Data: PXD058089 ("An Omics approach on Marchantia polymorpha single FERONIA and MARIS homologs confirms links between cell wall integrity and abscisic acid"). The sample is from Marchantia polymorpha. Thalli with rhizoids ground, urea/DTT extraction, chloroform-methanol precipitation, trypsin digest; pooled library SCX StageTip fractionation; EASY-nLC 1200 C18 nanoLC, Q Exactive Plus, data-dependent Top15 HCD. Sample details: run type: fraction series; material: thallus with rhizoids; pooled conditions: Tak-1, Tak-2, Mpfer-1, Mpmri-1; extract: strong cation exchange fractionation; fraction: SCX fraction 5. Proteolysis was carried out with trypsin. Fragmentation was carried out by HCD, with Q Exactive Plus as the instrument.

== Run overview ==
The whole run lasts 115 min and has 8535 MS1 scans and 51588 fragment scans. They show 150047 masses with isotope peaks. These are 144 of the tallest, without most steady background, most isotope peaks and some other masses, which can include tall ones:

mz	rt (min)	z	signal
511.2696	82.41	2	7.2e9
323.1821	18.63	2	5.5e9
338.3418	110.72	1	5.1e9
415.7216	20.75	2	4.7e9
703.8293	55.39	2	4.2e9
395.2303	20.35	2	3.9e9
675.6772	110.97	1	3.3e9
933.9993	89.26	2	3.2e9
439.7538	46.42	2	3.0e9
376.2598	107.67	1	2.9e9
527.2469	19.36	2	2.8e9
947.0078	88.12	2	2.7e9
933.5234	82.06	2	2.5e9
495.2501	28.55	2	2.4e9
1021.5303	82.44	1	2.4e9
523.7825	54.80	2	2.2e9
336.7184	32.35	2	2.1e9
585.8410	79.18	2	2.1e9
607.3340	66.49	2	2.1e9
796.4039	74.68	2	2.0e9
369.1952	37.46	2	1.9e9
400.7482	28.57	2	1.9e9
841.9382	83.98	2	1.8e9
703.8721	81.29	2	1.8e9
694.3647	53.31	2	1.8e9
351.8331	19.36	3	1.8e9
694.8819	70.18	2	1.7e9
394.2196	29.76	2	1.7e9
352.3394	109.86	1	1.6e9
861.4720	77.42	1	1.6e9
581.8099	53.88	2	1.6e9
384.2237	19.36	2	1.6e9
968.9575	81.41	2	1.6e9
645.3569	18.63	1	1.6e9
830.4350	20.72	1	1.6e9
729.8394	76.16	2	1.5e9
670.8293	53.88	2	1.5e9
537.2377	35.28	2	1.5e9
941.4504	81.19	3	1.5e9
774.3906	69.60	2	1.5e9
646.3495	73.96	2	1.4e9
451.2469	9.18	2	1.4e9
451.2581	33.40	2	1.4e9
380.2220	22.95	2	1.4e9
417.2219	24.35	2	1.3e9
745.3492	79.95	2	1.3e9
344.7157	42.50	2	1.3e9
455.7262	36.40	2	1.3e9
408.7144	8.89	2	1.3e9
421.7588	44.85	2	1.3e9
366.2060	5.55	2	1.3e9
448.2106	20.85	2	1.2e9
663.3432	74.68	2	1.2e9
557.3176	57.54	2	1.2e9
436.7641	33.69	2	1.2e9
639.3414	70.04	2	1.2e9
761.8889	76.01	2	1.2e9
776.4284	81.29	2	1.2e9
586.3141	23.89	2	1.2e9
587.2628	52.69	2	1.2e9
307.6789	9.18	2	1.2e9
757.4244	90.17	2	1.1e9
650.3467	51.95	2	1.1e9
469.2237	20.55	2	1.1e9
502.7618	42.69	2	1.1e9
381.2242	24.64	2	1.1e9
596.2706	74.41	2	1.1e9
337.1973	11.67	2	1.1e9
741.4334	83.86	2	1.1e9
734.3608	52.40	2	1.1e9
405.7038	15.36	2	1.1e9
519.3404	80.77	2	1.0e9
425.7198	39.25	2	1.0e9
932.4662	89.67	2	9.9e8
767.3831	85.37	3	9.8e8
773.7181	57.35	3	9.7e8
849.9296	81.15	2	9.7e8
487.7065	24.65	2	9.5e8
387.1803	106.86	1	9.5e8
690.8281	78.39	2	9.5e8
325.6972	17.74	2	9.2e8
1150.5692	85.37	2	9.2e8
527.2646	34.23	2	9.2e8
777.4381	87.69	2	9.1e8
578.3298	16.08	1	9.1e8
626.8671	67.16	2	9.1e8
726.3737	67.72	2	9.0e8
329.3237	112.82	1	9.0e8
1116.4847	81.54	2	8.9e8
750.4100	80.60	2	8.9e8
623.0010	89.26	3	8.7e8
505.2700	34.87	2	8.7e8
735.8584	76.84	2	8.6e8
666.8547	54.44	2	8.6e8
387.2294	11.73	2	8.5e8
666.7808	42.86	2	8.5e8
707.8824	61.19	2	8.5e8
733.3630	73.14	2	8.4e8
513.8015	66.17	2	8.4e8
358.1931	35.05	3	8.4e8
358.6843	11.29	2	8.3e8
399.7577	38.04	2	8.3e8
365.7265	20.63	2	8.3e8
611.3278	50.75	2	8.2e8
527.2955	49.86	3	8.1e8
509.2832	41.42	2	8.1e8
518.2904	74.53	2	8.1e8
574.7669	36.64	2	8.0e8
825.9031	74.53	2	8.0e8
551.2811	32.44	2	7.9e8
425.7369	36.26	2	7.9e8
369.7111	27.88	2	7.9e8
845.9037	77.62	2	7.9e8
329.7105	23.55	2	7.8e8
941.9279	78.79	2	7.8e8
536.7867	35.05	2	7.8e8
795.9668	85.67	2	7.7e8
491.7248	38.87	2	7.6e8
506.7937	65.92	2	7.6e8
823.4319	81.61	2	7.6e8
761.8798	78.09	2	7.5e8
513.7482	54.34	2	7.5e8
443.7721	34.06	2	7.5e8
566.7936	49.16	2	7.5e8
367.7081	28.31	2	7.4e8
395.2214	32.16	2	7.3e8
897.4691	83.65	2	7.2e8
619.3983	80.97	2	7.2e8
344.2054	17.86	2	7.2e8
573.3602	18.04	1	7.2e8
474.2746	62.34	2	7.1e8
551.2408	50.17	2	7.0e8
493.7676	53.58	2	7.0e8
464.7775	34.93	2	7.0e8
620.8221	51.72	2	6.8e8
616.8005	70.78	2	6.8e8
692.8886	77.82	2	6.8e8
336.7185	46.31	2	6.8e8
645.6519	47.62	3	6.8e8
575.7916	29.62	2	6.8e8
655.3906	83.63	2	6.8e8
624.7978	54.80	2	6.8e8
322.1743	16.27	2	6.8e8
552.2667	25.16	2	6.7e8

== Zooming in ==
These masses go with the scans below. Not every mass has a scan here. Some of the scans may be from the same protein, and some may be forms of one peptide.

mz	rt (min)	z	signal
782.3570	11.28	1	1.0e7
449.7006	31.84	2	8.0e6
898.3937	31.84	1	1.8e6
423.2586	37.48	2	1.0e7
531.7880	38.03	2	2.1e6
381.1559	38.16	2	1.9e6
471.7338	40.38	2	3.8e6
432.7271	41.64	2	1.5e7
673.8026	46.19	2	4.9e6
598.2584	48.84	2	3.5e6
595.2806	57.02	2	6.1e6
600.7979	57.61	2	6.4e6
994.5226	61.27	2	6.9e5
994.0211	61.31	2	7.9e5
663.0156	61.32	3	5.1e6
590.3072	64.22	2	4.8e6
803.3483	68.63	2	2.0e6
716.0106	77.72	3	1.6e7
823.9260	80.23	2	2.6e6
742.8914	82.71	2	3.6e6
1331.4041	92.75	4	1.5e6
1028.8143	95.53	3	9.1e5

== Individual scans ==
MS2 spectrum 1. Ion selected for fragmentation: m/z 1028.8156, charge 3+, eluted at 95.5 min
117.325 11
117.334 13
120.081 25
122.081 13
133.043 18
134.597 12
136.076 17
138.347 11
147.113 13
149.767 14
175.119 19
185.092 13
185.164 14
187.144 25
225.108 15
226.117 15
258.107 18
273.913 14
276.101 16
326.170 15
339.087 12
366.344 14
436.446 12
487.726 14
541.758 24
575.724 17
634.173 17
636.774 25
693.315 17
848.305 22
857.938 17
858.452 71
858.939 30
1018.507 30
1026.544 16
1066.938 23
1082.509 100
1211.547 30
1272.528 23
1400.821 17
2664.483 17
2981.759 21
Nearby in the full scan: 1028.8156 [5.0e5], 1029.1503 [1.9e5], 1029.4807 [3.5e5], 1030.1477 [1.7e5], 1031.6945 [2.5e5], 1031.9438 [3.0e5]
Fragment annotation: -
Peptide matches: no reliable match

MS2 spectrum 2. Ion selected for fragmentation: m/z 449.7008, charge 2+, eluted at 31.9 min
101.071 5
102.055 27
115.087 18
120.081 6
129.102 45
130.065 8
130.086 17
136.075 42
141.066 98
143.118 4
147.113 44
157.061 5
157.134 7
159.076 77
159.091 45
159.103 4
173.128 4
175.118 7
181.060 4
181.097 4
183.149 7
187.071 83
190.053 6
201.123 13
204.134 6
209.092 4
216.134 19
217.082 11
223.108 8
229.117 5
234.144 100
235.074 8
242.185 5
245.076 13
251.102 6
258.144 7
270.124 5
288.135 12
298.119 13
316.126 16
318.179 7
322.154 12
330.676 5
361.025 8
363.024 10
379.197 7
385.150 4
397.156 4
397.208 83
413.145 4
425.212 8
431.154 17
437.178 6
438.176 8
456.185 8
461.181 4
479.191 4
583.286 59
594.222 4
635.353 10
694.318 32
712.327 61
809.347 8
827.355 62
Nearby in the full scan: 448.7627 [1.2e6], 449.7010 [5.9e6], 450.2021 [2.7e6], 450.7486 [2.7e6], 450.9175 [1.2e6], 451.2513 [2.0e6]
Fragment annotation: 147.113 = y1 +K; 234.144 = y2 +S; 397.208 = y3 +Y; 583.286 = y4 +W; 712.327 = y5 +E; 827.355 = y6 +D; 187.071 = b2 +AD; 129.102 = y1-H2O; 130.086 = y1-NH3; 216.134 = y2-H2O; 379.197 = y3-H2O; 694.318 = y5-H2O; 809.347 = y6-H2O; 159.076 = a2; 217.082 = internal-DE-CO; 223.108 = internal-YS-CO; 245.076 = internal-DE; 251.102 = internal-YS; 413.145 = internal-DEW-H2O; 431.154 = internal-DEW; 437.178 = internal-WYS; 461.181 = internal-EWY-H2O; 479.191 = internal-EWY; 594.222 = internal-DEWY; 102.055 = immonium E; 136.075 = immonium Y; 159.091 = immonium W
Peptide matches:
1. ADEWYSK, 0.99
Protein: AB hydrolase-1 domain-containing protein (AXG93_891s1160, A0A176VK77)

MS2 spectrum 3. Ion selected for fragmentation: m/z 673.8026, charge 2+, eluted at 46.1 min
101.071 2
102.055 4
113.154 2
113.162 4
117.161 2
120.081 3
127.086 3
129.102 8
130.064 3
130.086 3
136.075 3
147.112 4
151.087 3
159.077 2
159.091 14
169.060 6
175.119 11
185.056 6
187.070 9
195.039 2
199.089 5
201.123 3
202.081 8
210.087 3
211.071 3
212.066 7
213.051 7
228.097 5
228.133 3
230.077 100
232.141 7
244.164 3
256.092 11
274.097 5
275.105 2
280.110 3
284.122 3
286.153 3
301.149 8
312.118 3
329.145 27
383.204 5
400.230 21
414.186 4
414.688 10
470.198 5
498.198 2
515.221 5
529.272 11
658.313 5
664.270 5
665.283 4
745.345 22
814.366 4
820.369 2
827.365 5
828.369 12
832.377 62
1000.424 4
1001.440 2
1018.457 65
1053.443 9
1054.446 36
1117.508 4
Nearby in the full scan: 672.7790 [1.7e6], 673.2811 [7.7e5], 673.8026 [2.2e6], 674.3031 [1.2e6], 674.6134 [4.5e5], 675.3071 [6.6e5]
Fragment annotation: 175.119 = y1 +R; 400.230 = y3 +PQ; 529.272 = y4 +E; 658.313 = y5 +E; 745.345 = y6 +S; 832.377 = y7 +S; 1018.457 = y8 +W; 230.077 = b2 +DN; 329.145 = b3 +V; 515.221 = b4 +W; 286.153 = y2-NH3; 383.204 = y3-NH3; 814.366 = y7-H2O; 212.066 = b2-H2O; 213.051 = b2-NH3; 312.118 = b3-NH3; 498.198 = b4-NH3; 202.081 = a2; 301.149 = a3; 665.283 = p-NH3^2+; 101.071 = immonium Q; 102.055 = immonium E; 159.091 = immonium W
Peptide matches:
1. DNVWSSEEPQR, 0.99
Protein: DUF3598 domain-containing protein (Mp_3g21680, A0AAF6B3B5)

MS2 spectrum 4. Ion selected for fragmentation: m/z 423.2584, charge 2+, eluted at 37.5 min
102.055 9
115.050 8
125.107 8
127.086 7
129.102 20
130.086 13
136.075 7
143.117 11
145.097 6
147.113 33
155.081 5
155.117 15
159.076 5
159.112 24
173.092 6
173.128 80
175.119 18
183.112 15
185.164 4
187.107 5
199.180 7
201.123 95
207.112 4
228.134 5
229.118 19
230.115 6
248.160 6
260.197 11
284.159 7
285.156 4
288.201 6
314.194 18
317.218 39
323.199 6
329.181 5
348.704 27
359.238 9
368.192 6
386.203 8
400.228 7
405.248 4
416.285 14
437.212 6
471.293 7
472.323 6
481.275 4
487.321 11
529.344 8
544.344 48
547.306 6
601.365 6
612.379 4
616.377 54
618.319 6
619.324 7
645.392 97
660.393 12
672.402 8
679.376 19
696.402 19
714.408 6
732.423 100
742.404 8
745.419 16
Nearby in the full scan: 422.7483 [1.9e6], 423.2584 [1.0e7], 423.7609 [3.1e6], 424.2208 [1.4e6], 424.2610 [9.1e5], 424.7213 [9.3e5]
Fragment annotation: 147.113 = y1 +K; 260.197 = y2 +I; 317.218 = y3 +G; 416.285 = y4 +V; 487.321 = y5 +A; 544.344 = y6 +G; 645.392 = y7 +T; 323.199 = y7^2+; 732.423 = y8 +S; 201.123 = b2 +LS; 129.102 = y1-H2O; 130.086 = y1-NH3; 314.194 = y7-H2O^2+; 714.408 = y8-H2O; 183.112 = b2-H2O; 284.159 = b3-H2O; 173.128 = a2; 159.076 = internal-TG; 228.134 = internal-GAV; 230.115 = internal-TGA; 285.156 = internal-GAVG; 329.181 = internal-TGAV
Peptide matches:
1. LSTGAVGIK, 0.99
Protein: anthranilate synthase (MARPO_0025s0009, A0A2R6XB18)

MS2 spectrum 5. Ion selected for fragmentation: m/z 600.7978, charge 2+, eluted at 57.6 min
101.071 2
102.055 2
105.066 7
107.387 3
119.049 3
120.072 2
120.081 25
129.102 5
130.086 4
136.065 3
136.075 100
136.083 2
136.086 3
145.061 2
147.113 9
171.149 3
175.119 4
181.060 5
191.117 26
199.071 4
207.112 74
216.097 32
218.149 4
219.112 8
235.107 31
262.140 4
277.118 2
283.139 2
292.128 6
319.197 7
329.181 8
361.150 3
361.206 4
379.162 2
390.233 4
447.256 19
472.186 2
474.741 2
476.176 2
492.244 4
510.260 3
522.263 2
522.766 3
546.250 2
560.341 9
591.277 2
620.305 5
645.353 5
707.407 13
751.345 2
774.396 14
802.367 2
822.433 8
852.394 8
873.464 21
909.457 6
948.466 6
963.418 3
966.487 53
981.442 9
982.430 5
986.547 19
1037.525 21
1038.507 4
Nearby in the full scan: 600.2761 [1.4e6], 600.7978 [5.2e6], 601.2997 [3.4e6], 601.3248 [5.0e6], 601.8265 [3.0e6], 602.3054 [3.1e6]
Fragment annotation: 147.113 = y1 +K; 218.149 = y2 +A; 319.197 = y3 +T; 390.233 = y4 +A; 447.256 = y5 +G; 560.341 = y6 +L; 707.407 = y7 +F; 822.433 = y8 +D; 909.457 = y9 +S; 966.487 = y10 +G; 1037.525 = y11 +A; 235.107 = b2 +YA; 292.128 = b3 +G; 379.162 = b4 +S; 129.102 = y1-H2O; 130.086 = y1-NH3; 474.741 = y10-H2O^2+; 510.260 = y11-H2O^2+; 361.150 = b4-H2O; 476.176 = b5-H2O; 207.112 = a2; 145.061 = internal-GS; 216.097 = internal-AGS; 120.081 = immonium F; 136.075 = immonium Y
Peptide matches:
1. YAGSDFLGATAK, 0.99
Protein: Uncharacterized protein (Mp_7g10600, A0AAF6BY54)
Probably mixed in: AFETMQMVDK, 2+, precursor 600.28. Ions: 219.112 = b2; 262.140 = y2; 361.206 = y3; 492.244 = y4; 620.305 = y5; 751.345 = y6; 852.394 = y7

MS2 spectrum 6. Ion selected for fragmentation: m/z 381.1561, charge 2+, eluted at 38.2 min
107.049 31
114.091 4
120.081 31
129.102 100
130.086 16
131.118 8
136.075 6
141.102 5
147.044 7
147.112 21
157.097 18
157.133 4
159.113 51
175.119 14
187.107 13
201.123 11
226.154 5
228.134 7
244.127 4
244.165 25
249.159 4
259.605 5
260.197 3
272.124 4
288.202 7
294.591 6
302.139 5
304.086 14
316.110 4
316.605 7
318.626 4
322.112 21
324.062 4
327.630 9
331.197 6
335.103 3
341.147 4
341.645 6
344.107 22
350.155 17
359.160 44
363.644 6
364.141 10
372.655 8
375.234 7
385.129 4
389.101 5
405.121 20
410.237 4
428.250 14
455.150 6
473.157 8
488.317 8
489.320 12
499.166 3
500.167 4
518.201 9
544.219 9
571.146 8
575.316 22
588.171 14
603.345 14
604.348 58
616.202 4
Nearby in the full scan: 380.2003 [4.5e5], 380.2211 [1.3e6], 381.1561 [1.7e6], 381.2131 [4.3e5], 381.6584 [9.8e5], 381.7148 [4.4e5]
Fragment annotation: -
Peptide matches: no reliable match

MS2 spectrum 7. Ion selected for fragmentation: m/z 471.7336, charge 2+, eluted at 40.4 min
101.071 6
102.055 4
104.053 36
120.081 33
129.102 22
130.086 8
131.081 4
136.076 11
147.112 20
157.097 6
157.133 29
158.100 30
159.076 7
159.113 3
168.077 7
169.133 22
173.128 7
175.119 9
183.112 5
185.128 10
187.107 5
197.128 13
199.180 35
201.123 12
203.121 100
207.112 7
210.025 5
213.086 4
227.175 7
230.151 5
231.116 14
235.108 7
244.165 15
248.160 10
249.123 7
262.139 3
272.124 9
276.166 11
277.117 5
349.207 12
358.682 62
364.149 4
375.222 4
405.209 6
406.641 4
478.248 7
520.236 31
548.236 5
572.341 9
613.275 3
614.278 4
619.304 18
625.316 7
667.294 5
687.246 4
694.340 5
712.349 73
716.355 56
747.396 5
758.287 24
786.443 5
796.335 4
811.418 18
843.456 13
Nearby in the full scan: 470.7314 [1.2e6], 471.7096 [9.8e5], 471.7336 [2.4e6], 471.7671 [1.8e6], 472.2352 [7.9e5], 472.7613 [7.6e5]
Fragment annotation: 147.112 = y1 +K; 248.160 = y2 +T; 349.207 = y3 +T; 478.248 = y4 +E; 625.316 = y5 +F; 712.349 = y6 +S; 811.418 = y7 +V; 231.116 = b2 +MV; 129.102 = y1-H2O; 130.086 = y1-NH3; 230.151 = y2-H2O; 694.340 = y6-H2O; 203.121 = a2; 364.149 = internal-SFE; 102.055 = immonium E; 104.053 = immonium M; 120.081 = immonium F
Peptide matches:
1. MVSFETTK, 0.99
Protein: VWFA domain-containing protein (Mp_4g20620, A0AAF6BC13)

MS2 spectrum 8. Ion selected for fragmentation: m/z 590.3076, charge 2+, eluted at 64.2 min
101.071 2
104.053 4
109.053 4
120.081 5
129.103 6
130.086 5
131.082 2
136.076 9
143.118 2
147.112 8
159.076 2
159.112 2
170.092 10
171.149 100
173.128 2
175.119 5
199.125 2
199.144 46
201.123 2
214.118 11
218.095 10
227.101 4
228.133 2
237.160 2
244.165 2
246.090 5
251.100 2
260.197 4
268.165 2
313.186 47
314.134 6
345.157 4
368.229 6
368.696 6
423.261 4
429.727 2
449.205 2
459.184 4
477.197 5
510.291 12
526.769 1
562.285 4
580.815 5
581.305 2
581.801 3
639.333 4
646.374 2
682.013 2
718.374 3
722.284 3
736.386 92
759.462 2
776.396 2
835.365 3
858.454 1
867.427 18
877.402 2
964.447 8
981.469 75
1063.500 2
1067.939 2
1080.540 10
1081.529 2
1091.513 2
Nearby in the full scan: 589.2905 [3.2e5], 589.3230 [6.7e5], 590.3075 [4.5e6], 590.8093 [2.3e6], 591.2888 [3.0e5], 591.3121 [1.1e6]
Fragment annotation: 147.112 = y1 +K; 260.197 = y2 +L; 423.261 = y3 +Y; 510.291 = y4 +S; 639.333 = y5 +E; 736.386 = y6 +P; 368.696 = y6^2+; 867.427 = y7 +M; 981.469 = y8 +N; 1080.540 = y9 +V; 199.144 = b2 +VV; 313.186 = b3 +N; 129.103 = y1-H2O; 130.086 = y1-NH3; 718.374 = y6-H2O; 964.447 = y8-NH3; 171.149 = a2; 581.305 = p-H2O^2+; 214.118 = internal-VN; 218.095 = internal-NM-CO; 227.101 = internal-PE; 246.090 = internal-NM; 251.100 = internal-SY; 314.134 = internal-PES; 345.157 = internal-VNM; 477.197 = internal-PESY; 104.053 = immonium M; 136.076 = immonium Y
Peptide matches:
1. VVNMPESYLK, 0.99
Protein: Uncharacterized protein (Mp_7g10600, A0AAF6BY54)

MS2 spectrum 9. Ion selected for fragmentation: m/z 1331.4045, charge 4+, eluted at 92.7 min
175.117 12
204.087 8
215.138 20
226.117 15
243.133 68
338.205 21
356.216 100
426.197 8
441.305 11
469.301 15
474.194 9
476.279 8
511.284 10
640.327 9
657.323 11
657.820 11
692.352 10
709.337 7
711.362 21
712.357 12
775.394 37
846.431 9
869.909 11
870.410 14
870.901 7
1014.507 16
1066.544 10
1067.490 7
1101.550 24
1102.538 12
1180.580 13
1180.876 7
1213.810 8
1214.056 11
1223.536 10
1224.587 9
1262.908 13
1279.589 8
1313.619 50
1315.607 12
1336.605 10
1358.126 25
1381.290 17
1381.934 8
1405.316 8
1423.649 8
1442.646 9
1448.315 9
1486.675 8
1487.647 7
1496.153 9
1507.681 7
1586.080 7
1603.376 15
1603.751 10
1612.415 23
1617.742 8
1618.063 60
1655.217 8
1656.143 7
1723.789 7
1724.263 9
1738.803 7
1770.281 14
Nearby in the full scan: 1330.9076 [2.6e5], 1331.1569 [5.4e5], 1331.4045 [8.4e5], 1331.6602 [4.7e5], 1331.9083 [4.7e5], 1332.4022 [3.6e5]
Fragment annotation: -
Peptide matches: unidentified

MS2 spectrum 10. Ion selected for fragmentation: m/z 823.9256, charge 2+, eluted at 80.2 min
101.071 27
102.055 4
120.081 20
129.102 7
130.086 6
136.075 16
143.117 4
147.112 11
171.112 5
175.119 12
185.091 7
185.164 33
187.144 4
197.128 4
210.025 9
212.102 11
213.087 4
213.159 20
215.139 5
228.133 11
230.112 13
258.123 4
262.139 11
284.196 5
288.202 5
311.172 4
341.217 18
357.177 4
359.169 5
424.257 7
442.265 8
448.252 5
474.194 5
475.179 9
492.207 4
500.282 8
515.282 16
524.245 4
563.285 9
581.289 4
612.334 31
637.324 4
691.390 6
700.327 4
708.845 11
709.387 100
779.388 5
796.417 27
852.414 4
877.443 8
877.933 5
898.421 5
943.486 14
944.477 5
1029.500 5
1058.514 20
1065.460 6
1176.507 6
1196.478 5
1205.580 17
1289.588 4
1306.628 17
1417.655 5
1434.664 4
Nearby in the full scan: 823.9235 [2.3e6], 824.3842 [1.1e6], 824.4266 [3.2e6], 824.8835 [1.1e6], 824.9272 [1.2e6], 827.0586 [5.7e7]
Fragment annotation: 147.112 = y1 +K; 262.139 = y2 +D; 515.282 = y5 +PGV; 612.334 = y6 +P; 709.387 = y7 +P; 796.417 = y8 +S; 943.486 = y9 +F; 1058.514 = y10 +D; 1205.580 = y11 +F; 1306.628 = y12 +T; 213.159 = b2 +LV; 341.217 = b3 +Q; 442.265 = b4 +T; 129.102 = y1-H2O; 130.086 = y1-NH3; 779.388 = y8-NH3; 1417.655 = y13-NH3; 708.845 = y13-H2O^2+; 424.257 = b4-H2O; 185.164 = a2; 185.091 = internal-SP; 212.102 = internal-QT-H2O; 228.133 = internal-VQ; 230.112 = internal-QT; 448.252 = internal-PPPGV; 492.207 = internal-QTFD; 563.285 = internal-PPPGVD; 101.071 = immonium Q; 120.081 = immonium F
Peptide matches:
1. LVQTFDFSPPPGVDK, 0.99
Protein: trans-cinnamate 4-monooxygenase (AXG93_242s1150, A0A176VLX3)

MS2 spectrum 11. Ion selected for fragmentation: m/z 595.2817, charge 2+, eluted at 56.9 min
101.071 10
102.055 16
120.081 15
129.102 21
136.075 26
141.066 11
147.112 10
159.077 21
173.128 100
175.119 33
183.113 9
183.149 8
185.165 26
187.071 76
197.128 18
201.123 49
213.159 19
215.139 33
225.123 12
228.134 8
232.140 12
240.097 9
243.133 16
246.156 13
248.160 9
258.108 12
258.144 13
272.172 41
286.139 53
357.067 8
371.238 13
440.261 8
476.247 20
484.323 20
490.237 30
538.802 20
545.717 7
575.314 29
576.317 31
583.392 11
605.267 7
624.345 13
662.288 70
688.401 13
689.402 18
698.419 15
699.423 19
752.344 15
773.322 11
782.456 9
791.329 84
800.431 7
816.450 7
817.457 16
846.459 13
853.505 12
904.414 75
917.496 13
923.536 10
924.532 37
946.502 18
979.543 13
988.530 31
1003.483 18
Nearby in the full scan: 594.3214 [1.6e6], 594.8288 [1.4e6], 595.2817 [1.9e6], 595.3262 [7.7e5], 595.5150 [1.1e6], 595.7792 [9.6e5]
Fragment annotation: 175.119 = y1 +R; 490.237 = y3 +WE; 605.267 = y4 +D; 662.288 = y5 +G; 791.329 = y6 +E; 904.414 = y7 +L; 1003.483 = y8 +V; 187.071 = b2 +GE; 286.139 = b3 +V; 773.322 = y6-H2O; 159.077 = a2; 258.144 = a3; 102.055 = immonium E
Peptide matches:
1. GEVLEGDWER, 0.90
Protein: DUF3598 domain-containing protein (Mp_3g21680, A0AAF6B3B5)
Probably mixed in: TVAAM(ox)DVLVPR, 2+, precursor 594.32. Ions: 201.123 = b2; 272.172 = y2; 371.238 = y3; 484.323 = y4; 583.392 = y5; 698.419 = y6

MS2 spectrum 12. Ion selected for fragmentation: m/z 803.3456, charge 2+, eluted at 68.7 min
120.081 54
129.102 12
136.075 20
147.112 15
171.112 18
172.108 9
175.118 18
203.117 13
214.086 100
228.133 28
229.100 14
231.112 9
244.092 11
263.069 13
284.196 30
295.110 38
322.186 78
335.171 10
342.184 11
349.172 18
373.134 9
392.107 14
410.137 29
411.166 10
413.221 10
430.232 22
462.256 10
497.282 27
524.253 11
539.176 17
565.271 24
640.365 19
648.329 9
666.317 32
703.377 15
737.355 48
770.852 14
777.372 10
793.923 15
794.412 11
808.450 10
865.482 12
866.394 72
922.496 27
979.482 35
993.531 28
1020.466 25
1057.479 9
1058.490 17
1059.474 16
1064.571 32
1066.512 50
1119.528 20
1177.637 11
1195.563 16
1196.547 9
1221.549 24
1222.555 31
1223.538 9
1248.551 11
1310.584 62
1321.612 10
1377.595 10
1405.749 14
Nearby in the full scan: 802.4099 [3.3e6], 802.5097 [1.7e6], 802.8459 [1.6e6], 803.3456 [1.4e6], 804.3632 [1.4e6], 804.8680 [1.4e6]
Fragment annotation: 175.118 = y1 +R; 322.186 = y2 +F; 565.271 = y5 +GAD; 666.317 = y6 +T; 737.355 = y7 +A; 866.394 = y8 +E; 979.482 = y9 +I; 1066.512 = y10 +S; 1195.563 = y11 +E; 1310.584 = y12 +D; 295.110 = b2 +FM(ox); 410.137 = b3 +D; 539.176 = b4 +E; 231.112 = b2-CH4SO; 770.852 = p-CH4SO^2+; 244.092 = internal-GAD; 120.081 = immonium F
Peptide matches:
1. FM(ox)DESIEATGADFR selected as M+1, 0.90
Protein: trans-cinnamate 4-monooxygenase (AXG93_242s1150, A0A176VLX3)

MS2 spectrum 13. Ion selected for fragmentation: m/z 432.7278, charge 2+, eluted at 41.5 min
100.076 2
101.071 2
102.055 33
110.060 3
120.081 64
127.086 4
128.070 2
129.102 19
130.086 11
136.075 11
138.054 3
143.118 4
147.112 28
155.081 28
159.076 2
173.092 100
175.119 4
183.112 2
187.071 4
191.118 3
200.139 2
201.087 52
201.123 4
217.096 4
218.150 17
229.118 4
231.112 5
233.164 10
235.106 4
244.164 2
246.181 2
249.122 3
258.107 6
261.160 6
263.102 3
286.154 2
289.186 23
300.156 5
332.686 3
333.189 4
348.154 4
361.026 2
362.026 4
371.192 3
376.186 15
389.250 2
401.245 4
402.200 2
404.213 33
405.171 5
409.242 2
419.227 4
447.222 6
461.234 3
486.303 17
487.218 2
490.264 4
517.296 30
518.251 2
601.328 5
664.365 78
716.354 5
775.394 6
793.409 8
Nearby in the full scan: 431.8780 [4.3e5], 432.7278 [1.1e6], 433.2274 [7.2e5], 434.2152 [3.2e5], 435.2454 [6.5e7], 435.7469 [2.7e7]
Fragment annotation: 147.112 = y1 +K; 218.150 = y2 +A; 289.186 = y3 +A; 404.213 = y4 +D; 517.296 = y5 +L; 664.365 = y6 +F; 332.686 = y6^2+; 793.409 = y7 +E; 201.087 = b2 +AE; 348.154 = b3 +F; 461.234 = b4 +L; 129.102 = y1-H2O; 130.086 = y1-NH3; 200.139 = y2-H2O; 201.123 = y2-NH3; 775.394 = y7-H2O; 173.092 = a2; 159.076 = internal-DA-CO; 187.071 = internal-DA; 229.118 = internal-LD; 233.164 = internal-FL-CO; 258.107 = internal-DAA; 261.160 = internal-FL; 300.156 = internal-LDA; 371.192 = internal-LDAA; 376.186 = internal-FLD; 447.222 = internal-FLDA; 102.055 = immonium E; 120.081 = immonium F
Peptide matches:
1. AEFLDAAK, 0.99
Protein: anthranilate synthase (MARPO_0025s0009, A0A2R6XB18)
Probably mixed in: FDDPTLR, 2+, precursor 432.22. Ions: 175.119 = y1; 263.102 = b2; 389.250 = y3; 486.303 = y4; 601.328 = y5; 716.354 = y6

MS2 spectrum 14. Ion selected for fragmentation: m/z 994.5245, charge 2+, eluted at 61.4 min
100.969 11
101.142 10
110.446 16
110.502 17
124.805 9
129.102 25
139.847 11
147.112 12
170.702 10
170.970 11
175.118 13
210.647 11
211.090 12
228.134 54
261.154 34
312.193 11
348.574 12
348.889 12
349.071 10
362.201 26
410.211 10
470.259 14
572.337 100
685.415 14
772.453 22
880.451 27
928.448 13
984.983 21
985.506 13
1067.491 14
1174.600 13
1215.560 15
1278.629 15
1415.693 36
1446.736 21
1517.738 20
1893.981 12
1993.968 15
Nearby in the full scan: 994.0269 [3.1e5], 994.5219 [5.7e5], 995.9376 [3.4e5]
Fragment annotation: 147.112 = y1 +K; 261.154 = y2 +N; 362.201 = y3 +T; 572.337 = y5 +PL; 685.415 = y6 +L; 772.453 = y7 +S; 1446.736 = y14; 880.451 = y17^2+ +LEA; 228.134 = b2 +VQ; 470.259 = b4 +LE; 1415.693 = b14; 129.102 = y1-H2O; 985.506 = p-NH3^2+; 312.193 = internal-PLT
Peptide matches:
1. VQLEASGKDTADSLPLTNK selected as M+1, 0.99
Protein: anthranilate synthase (MARPO_0025s0009, A0A2R6XB18)

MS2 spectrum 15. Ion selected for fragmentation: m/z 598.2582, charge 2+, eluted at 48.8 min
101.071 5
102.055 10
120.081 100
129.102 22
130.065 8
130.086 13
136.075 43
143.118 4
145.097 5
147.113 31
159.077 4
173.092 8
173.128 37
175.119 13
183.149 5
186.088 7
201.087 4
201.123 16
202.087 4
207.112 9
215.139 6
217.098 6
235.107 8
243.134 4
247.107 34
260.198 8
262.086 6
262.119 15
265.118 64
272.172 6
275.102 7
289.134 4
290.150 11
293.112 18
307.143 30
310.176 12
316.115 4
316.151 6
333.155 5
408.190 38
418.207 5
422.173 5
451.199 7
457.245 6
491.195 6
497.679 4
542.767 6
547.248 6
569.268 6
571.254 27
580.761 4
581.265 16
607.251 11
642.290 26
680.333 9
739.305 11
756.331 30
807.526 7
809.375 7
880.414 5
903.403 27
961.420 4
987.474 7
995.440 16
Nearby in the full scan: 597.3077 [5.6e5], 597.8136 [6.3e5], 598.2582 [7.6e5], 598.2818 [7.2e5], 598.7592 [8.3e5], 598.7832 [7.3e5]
Fragment annotation: 147.113 = y1 +K; 307.143 = y2 +C(cam); 408.190 = y3 +T; 571.254 = y4 +Y; 642.290 = y5 +A; 756.331 = y6 +N; 903.403 = y7 +F; 293.112 = b2 +EY; 129.102 = y1-H2O; 130.086 = y1-NH3; 289.134 = y2-H2O; 739.305 = y6-NH3; 275.102 = b2-H2O; 422.173 = b3-H2O; 607.251 = b5-H2O; 102.055 = a1; 265.118 = a2; 186.088 = internal-NA; 207.112 = internal-AY-CO; 235.107 = internal-AY; 262.086 = internal-TC(cam); 262.119 = internal-FN; 333.155 = internal-FNA; 120.081 = immonium F; 136.075 = immonium Y
Peptide matches:
1. EYFNAYTC(cam)K, 0.99
Protein: DUF3598 domain-containing protein (Mp_3g21680, A0AAF6B3B5)

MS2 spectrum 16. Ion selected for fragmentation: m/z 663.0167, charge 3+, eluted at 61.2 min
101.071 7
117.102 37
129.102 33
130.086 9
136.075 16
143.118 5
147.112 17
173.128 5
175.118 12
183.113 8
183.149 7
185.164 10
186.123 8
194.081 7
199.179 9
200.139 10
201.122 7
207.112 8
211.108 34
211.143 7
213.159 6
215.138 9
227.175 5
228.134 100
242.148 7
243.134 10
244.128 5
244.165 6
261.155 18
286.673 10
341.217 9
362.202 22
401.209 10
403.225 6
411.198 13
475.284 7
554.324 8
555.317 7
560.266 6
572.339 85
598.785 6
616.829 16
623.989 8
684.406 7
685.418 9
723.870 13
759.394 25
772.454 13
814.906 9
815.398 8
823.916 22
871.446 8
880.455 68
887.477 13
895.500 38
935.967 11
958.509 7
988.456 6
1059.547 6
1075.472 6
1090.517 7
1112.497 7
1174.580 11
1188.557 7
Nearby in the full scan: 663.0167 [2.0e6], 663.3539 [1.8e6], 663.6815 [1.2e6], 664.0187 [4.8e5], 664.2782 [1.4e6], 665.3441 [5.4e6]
Fragment annotation: 147.112 = y1 +K; 261.155 = y2 +N; 362.202 = y3 +T; 475.284 = y4 +L; 572.339 = y5 +P; 286.673 = y5^2+; 685.418 = y6 +L; 772.454 = y7 +S; 887.477 = y8 +D; 958.509 = y9 +A; 1059.547 = y10 +T; 1174.580 = y11 +D; 723.870 = y14^2+ +SGK; 759.394 = y15^2+ +A; 823.916 = y16^2+ +E; 880.455 = y17^2+ +L; 228.134 = b2 +VQ; 341.217 = b3 +L; 129.102 = y1-H2O; 130.086 = y1-NH3; 244.128 = y2-NH3; 554.324 = y5-H2O; 555.317 = y5-NH3; 814.906 = y16-H2O^2+; 815.398 = y16-NH3^2+; 871.446 = y17-H2O^2+; 935.967 = y18-NH3^2+; 211.108 = b2-NH3; 200.139 = a2; 173.128 = internal-SL-CO; 183.113 = internal-SL-H2O; 183.149 = internal-LP-CO; 186.123 = internal-GK; 201.122 = internal-SL; 211.143 = internal-LP; 215.138 = internal-LT; 242.148 = internal-QL; 243.134 = internal-LE; 101.071 = immonium Q
Peptide matches:
1. VQLEASGKDTADSLPLTNK, 0.99
Protein: anthranilate synthase (MARPO_0025s0009, A0A2R6XB18)

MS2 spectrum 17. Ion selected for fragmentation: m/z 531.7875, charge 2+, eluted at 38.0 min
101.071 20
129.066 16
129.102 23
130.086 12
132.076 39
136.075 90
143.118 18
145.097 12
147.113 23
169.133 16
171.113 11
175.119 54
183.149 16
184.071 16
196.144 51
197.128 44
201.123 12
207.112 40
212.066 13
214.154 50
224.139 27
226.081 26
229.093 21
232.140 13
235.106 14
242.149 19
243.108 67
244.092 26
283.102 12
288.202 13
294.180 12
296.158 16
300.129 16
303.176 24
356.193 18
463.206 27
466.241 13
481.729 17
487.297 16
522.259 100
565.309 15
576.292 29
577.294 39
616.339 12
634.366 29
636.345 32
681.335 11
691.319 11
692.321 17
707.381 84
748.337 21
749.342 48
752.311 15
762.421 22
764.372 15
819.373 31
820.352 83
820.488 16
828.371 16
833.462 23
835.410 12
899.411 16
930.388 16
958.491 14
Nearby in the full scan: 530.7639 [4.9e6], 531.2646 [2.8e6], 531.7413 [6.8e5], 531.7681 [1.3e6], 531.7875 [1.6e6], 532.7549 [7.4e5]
Fragment annotation: 175.119 = y1 +R; 303.176 = y2 +Q; 466.241 = y3 +Y; 565.309 = y4 +V; 636.345 = y5 +A; 707.381 = y6 +A; 243.108 = b2 +NQ; 356.193 = b3 +I; 226.081 = b2-NH3; 101.071 = immonium Q; 136.075 = immonium Y
Peptide matches:
1. NQIAAVYQR, 0.99
Protein: Large ribosomal subunit protein bL28m (AXG93_731s1030, A0A176VNR9)
Probably mixed in: QLAGDLC(cam)AGR, 2+, precursor 530.76. Ions: 232.140 = y2; 242.149 = b2; 463.206 = y4; 576.292 = y5; 691.319 = y6; 748.337 = y7; 819.373 = y8

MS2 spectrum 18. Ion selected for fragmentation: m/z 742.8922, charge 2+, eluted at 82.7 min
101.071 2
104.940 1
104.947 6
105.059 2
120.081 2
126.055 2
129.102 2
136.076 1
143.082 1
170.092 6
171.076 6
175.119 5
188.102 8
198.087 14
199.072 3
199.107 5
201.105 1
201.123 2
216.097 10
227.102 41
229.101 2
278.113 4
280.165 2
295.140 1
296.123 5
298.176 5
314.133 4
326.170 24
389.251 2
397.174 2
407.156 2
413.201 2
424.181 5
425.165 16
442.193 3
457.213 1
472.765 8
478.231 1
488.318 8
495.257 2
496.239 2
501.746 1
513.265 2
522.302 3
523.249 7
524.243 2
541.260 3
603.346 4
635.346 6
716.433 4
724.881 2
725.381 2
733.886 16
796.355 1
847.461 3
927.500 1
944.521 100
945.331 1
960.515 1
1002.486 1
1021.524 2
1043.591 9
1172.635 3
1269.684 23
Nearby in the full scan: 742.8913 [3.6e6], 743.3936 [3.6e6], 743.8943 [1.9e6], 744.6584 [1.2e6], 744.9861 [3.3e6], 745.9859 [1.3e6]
Fragment annotation: 175.119 = y1 +R; 389.251 = y3 +TL; 488.318 = y4 +V; 603.346 = y5 +D; 716.433 = y6 +I; 944.521 = y8 +PM; 472.765 = y8^2+; 1043.591 = y9 +V; 522.302 = y9^2+; 1172.635 = y10 +E; 1269.684 = y11 +P; 635.346 = y11^2+; 216.097 = b2 +QS; 442.193 = b4 +PE; 541.260 = b5 +V; 927.500 = y8-NH3; 198.087 = b2-H2O; 199.072 = b2-NH3; 295.140 = b3-H2O; 296.123 = b3-NH3; 424.181 = b4-H2O; 425.165 = b4-NH3; 523.249 = b5-H2O; 101.071 = a1; 188.102 = a2; 513.265 = a5; 733.886 = p-H2O^2+; 199.107 = internal-PE-CO; 201.105 = internal-PM-CO; 201.123 = internal-VT; 227.102 = internal-PE; 229.101 = internal-PM; 314.133 = internal-SPE; 326.170 = internal-PEV; 413.201 = internal-SPEV; 457.213 = internal-EVPM
Peptide matches:
1. QSPEVPMIDVTLR, 0.99
Protein: Uncharacterized protein (Mp_7g10600, A0AAF6BY54)

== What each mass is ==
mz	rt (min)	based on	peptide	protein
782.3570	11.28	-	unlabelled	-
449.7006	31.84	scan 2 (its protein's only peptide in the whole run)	ADEWYSK	AB hydrolase-1 domain-containing protein (A0A176VK77) (rests on one peptide)
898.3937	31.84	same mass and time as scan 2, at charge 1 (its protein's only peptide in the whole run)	ADEWYSK	AB hydrolase-1 domain-containing protein (A0A176VK77) (rests on one peptide)
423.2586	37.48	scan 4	LSTGAVGIK	anthranilate synthase (A0A2R6XB18)
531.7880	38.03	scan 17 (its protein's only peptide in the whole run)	NQIAAVYQR	Large ribosomal subunit protein bL28m (A0A176VNR9) (rests on one peptide)
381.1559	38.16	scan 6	unlabelled	-
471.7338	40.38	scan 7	MVSFETTK	VWFA domain-containing protein (A0AAF6BC13)
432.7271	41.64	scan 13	AEFLDAAK	anthranilate synthase (A0A2R6XB18)
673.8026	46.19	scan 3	DNVWSSEEPQR	DUF3598 domain-containing protein (A0AAF6B3B5)
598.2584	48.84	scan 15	EYFNAYTC(cam)K	DUF3598 domain-containing protein (A0AAF6B3B5)
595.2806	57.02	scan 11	GEVLEGDWER	DUF3598 domain-containing protein (A0AAF6B3B5)
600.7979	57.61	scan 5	YAGSDFLGATAK	Uncharacterized protein (A0AAF6BY54)
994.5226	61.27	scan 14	VQLEASGKDTADSLPLTNK selected as M+1	anthranilate synthase (A0A2R6XB18)
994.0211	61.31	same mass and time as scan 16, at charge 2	VQLEASGKDTADSLPLTNK	anthranilate synthase (A0A2R6XB18)
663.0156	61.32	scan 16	VQLEASGKDTADSLPLTNK	anthranilate synthase (A0A2R6XB18)
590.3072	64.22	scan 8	VVNMPESYLK	Uncharacterized protein (A0AAF6BY54)
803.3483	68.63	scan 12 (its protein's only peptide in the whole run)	FM(ox)DESIEATGADFR selected as M+1	trans-cinnamate 4-monooxygenase (A0A176VLX3) (rests on one peptide)
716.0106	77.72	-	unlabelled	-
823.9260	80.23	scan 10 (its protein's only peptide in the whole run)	LVQTFDFSPPPGVDK	trans-cinnamate 4-monooxygenase (A0A176VLX3) (rests on one peptide)
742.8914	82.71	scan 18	QSPEVPMIDVTLR	Uncharacterized protein (A0AAF6BY54)
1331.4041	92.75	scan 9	unlabelled	-
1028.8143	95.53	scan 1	unlabelled	-

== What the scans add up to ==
- Scans 3, 11 and 15: 3 peptides of DUF3598 domain-containing protein (Mp_3g21680, A0AAF6B3B5). These scans cover residues 118-128, 404-413 and 502-510 of its 708 residues.
- Scans 4, 13, 14 and 16: 3 peptides of anthranilate synthase (MARPO_0025s0009, A0A2R6XB18). These scans cover residues 90-108, 133-140 and 348-356 of its 663 residues.
- Scans 5, 8 and 18: 3 peptides of Uncharacterized protein (Mp_7g10600, A0AAF6BY54). These scans cover residues 102-136 of its 220 residues.
- Scans 10 and 12: 2 peptides of trans-cinnamate 4-monooxygenase (AXG93_242s1150, A0A176VLX3). These scans cover residues 491-504 and 532-546 of its 573 residues.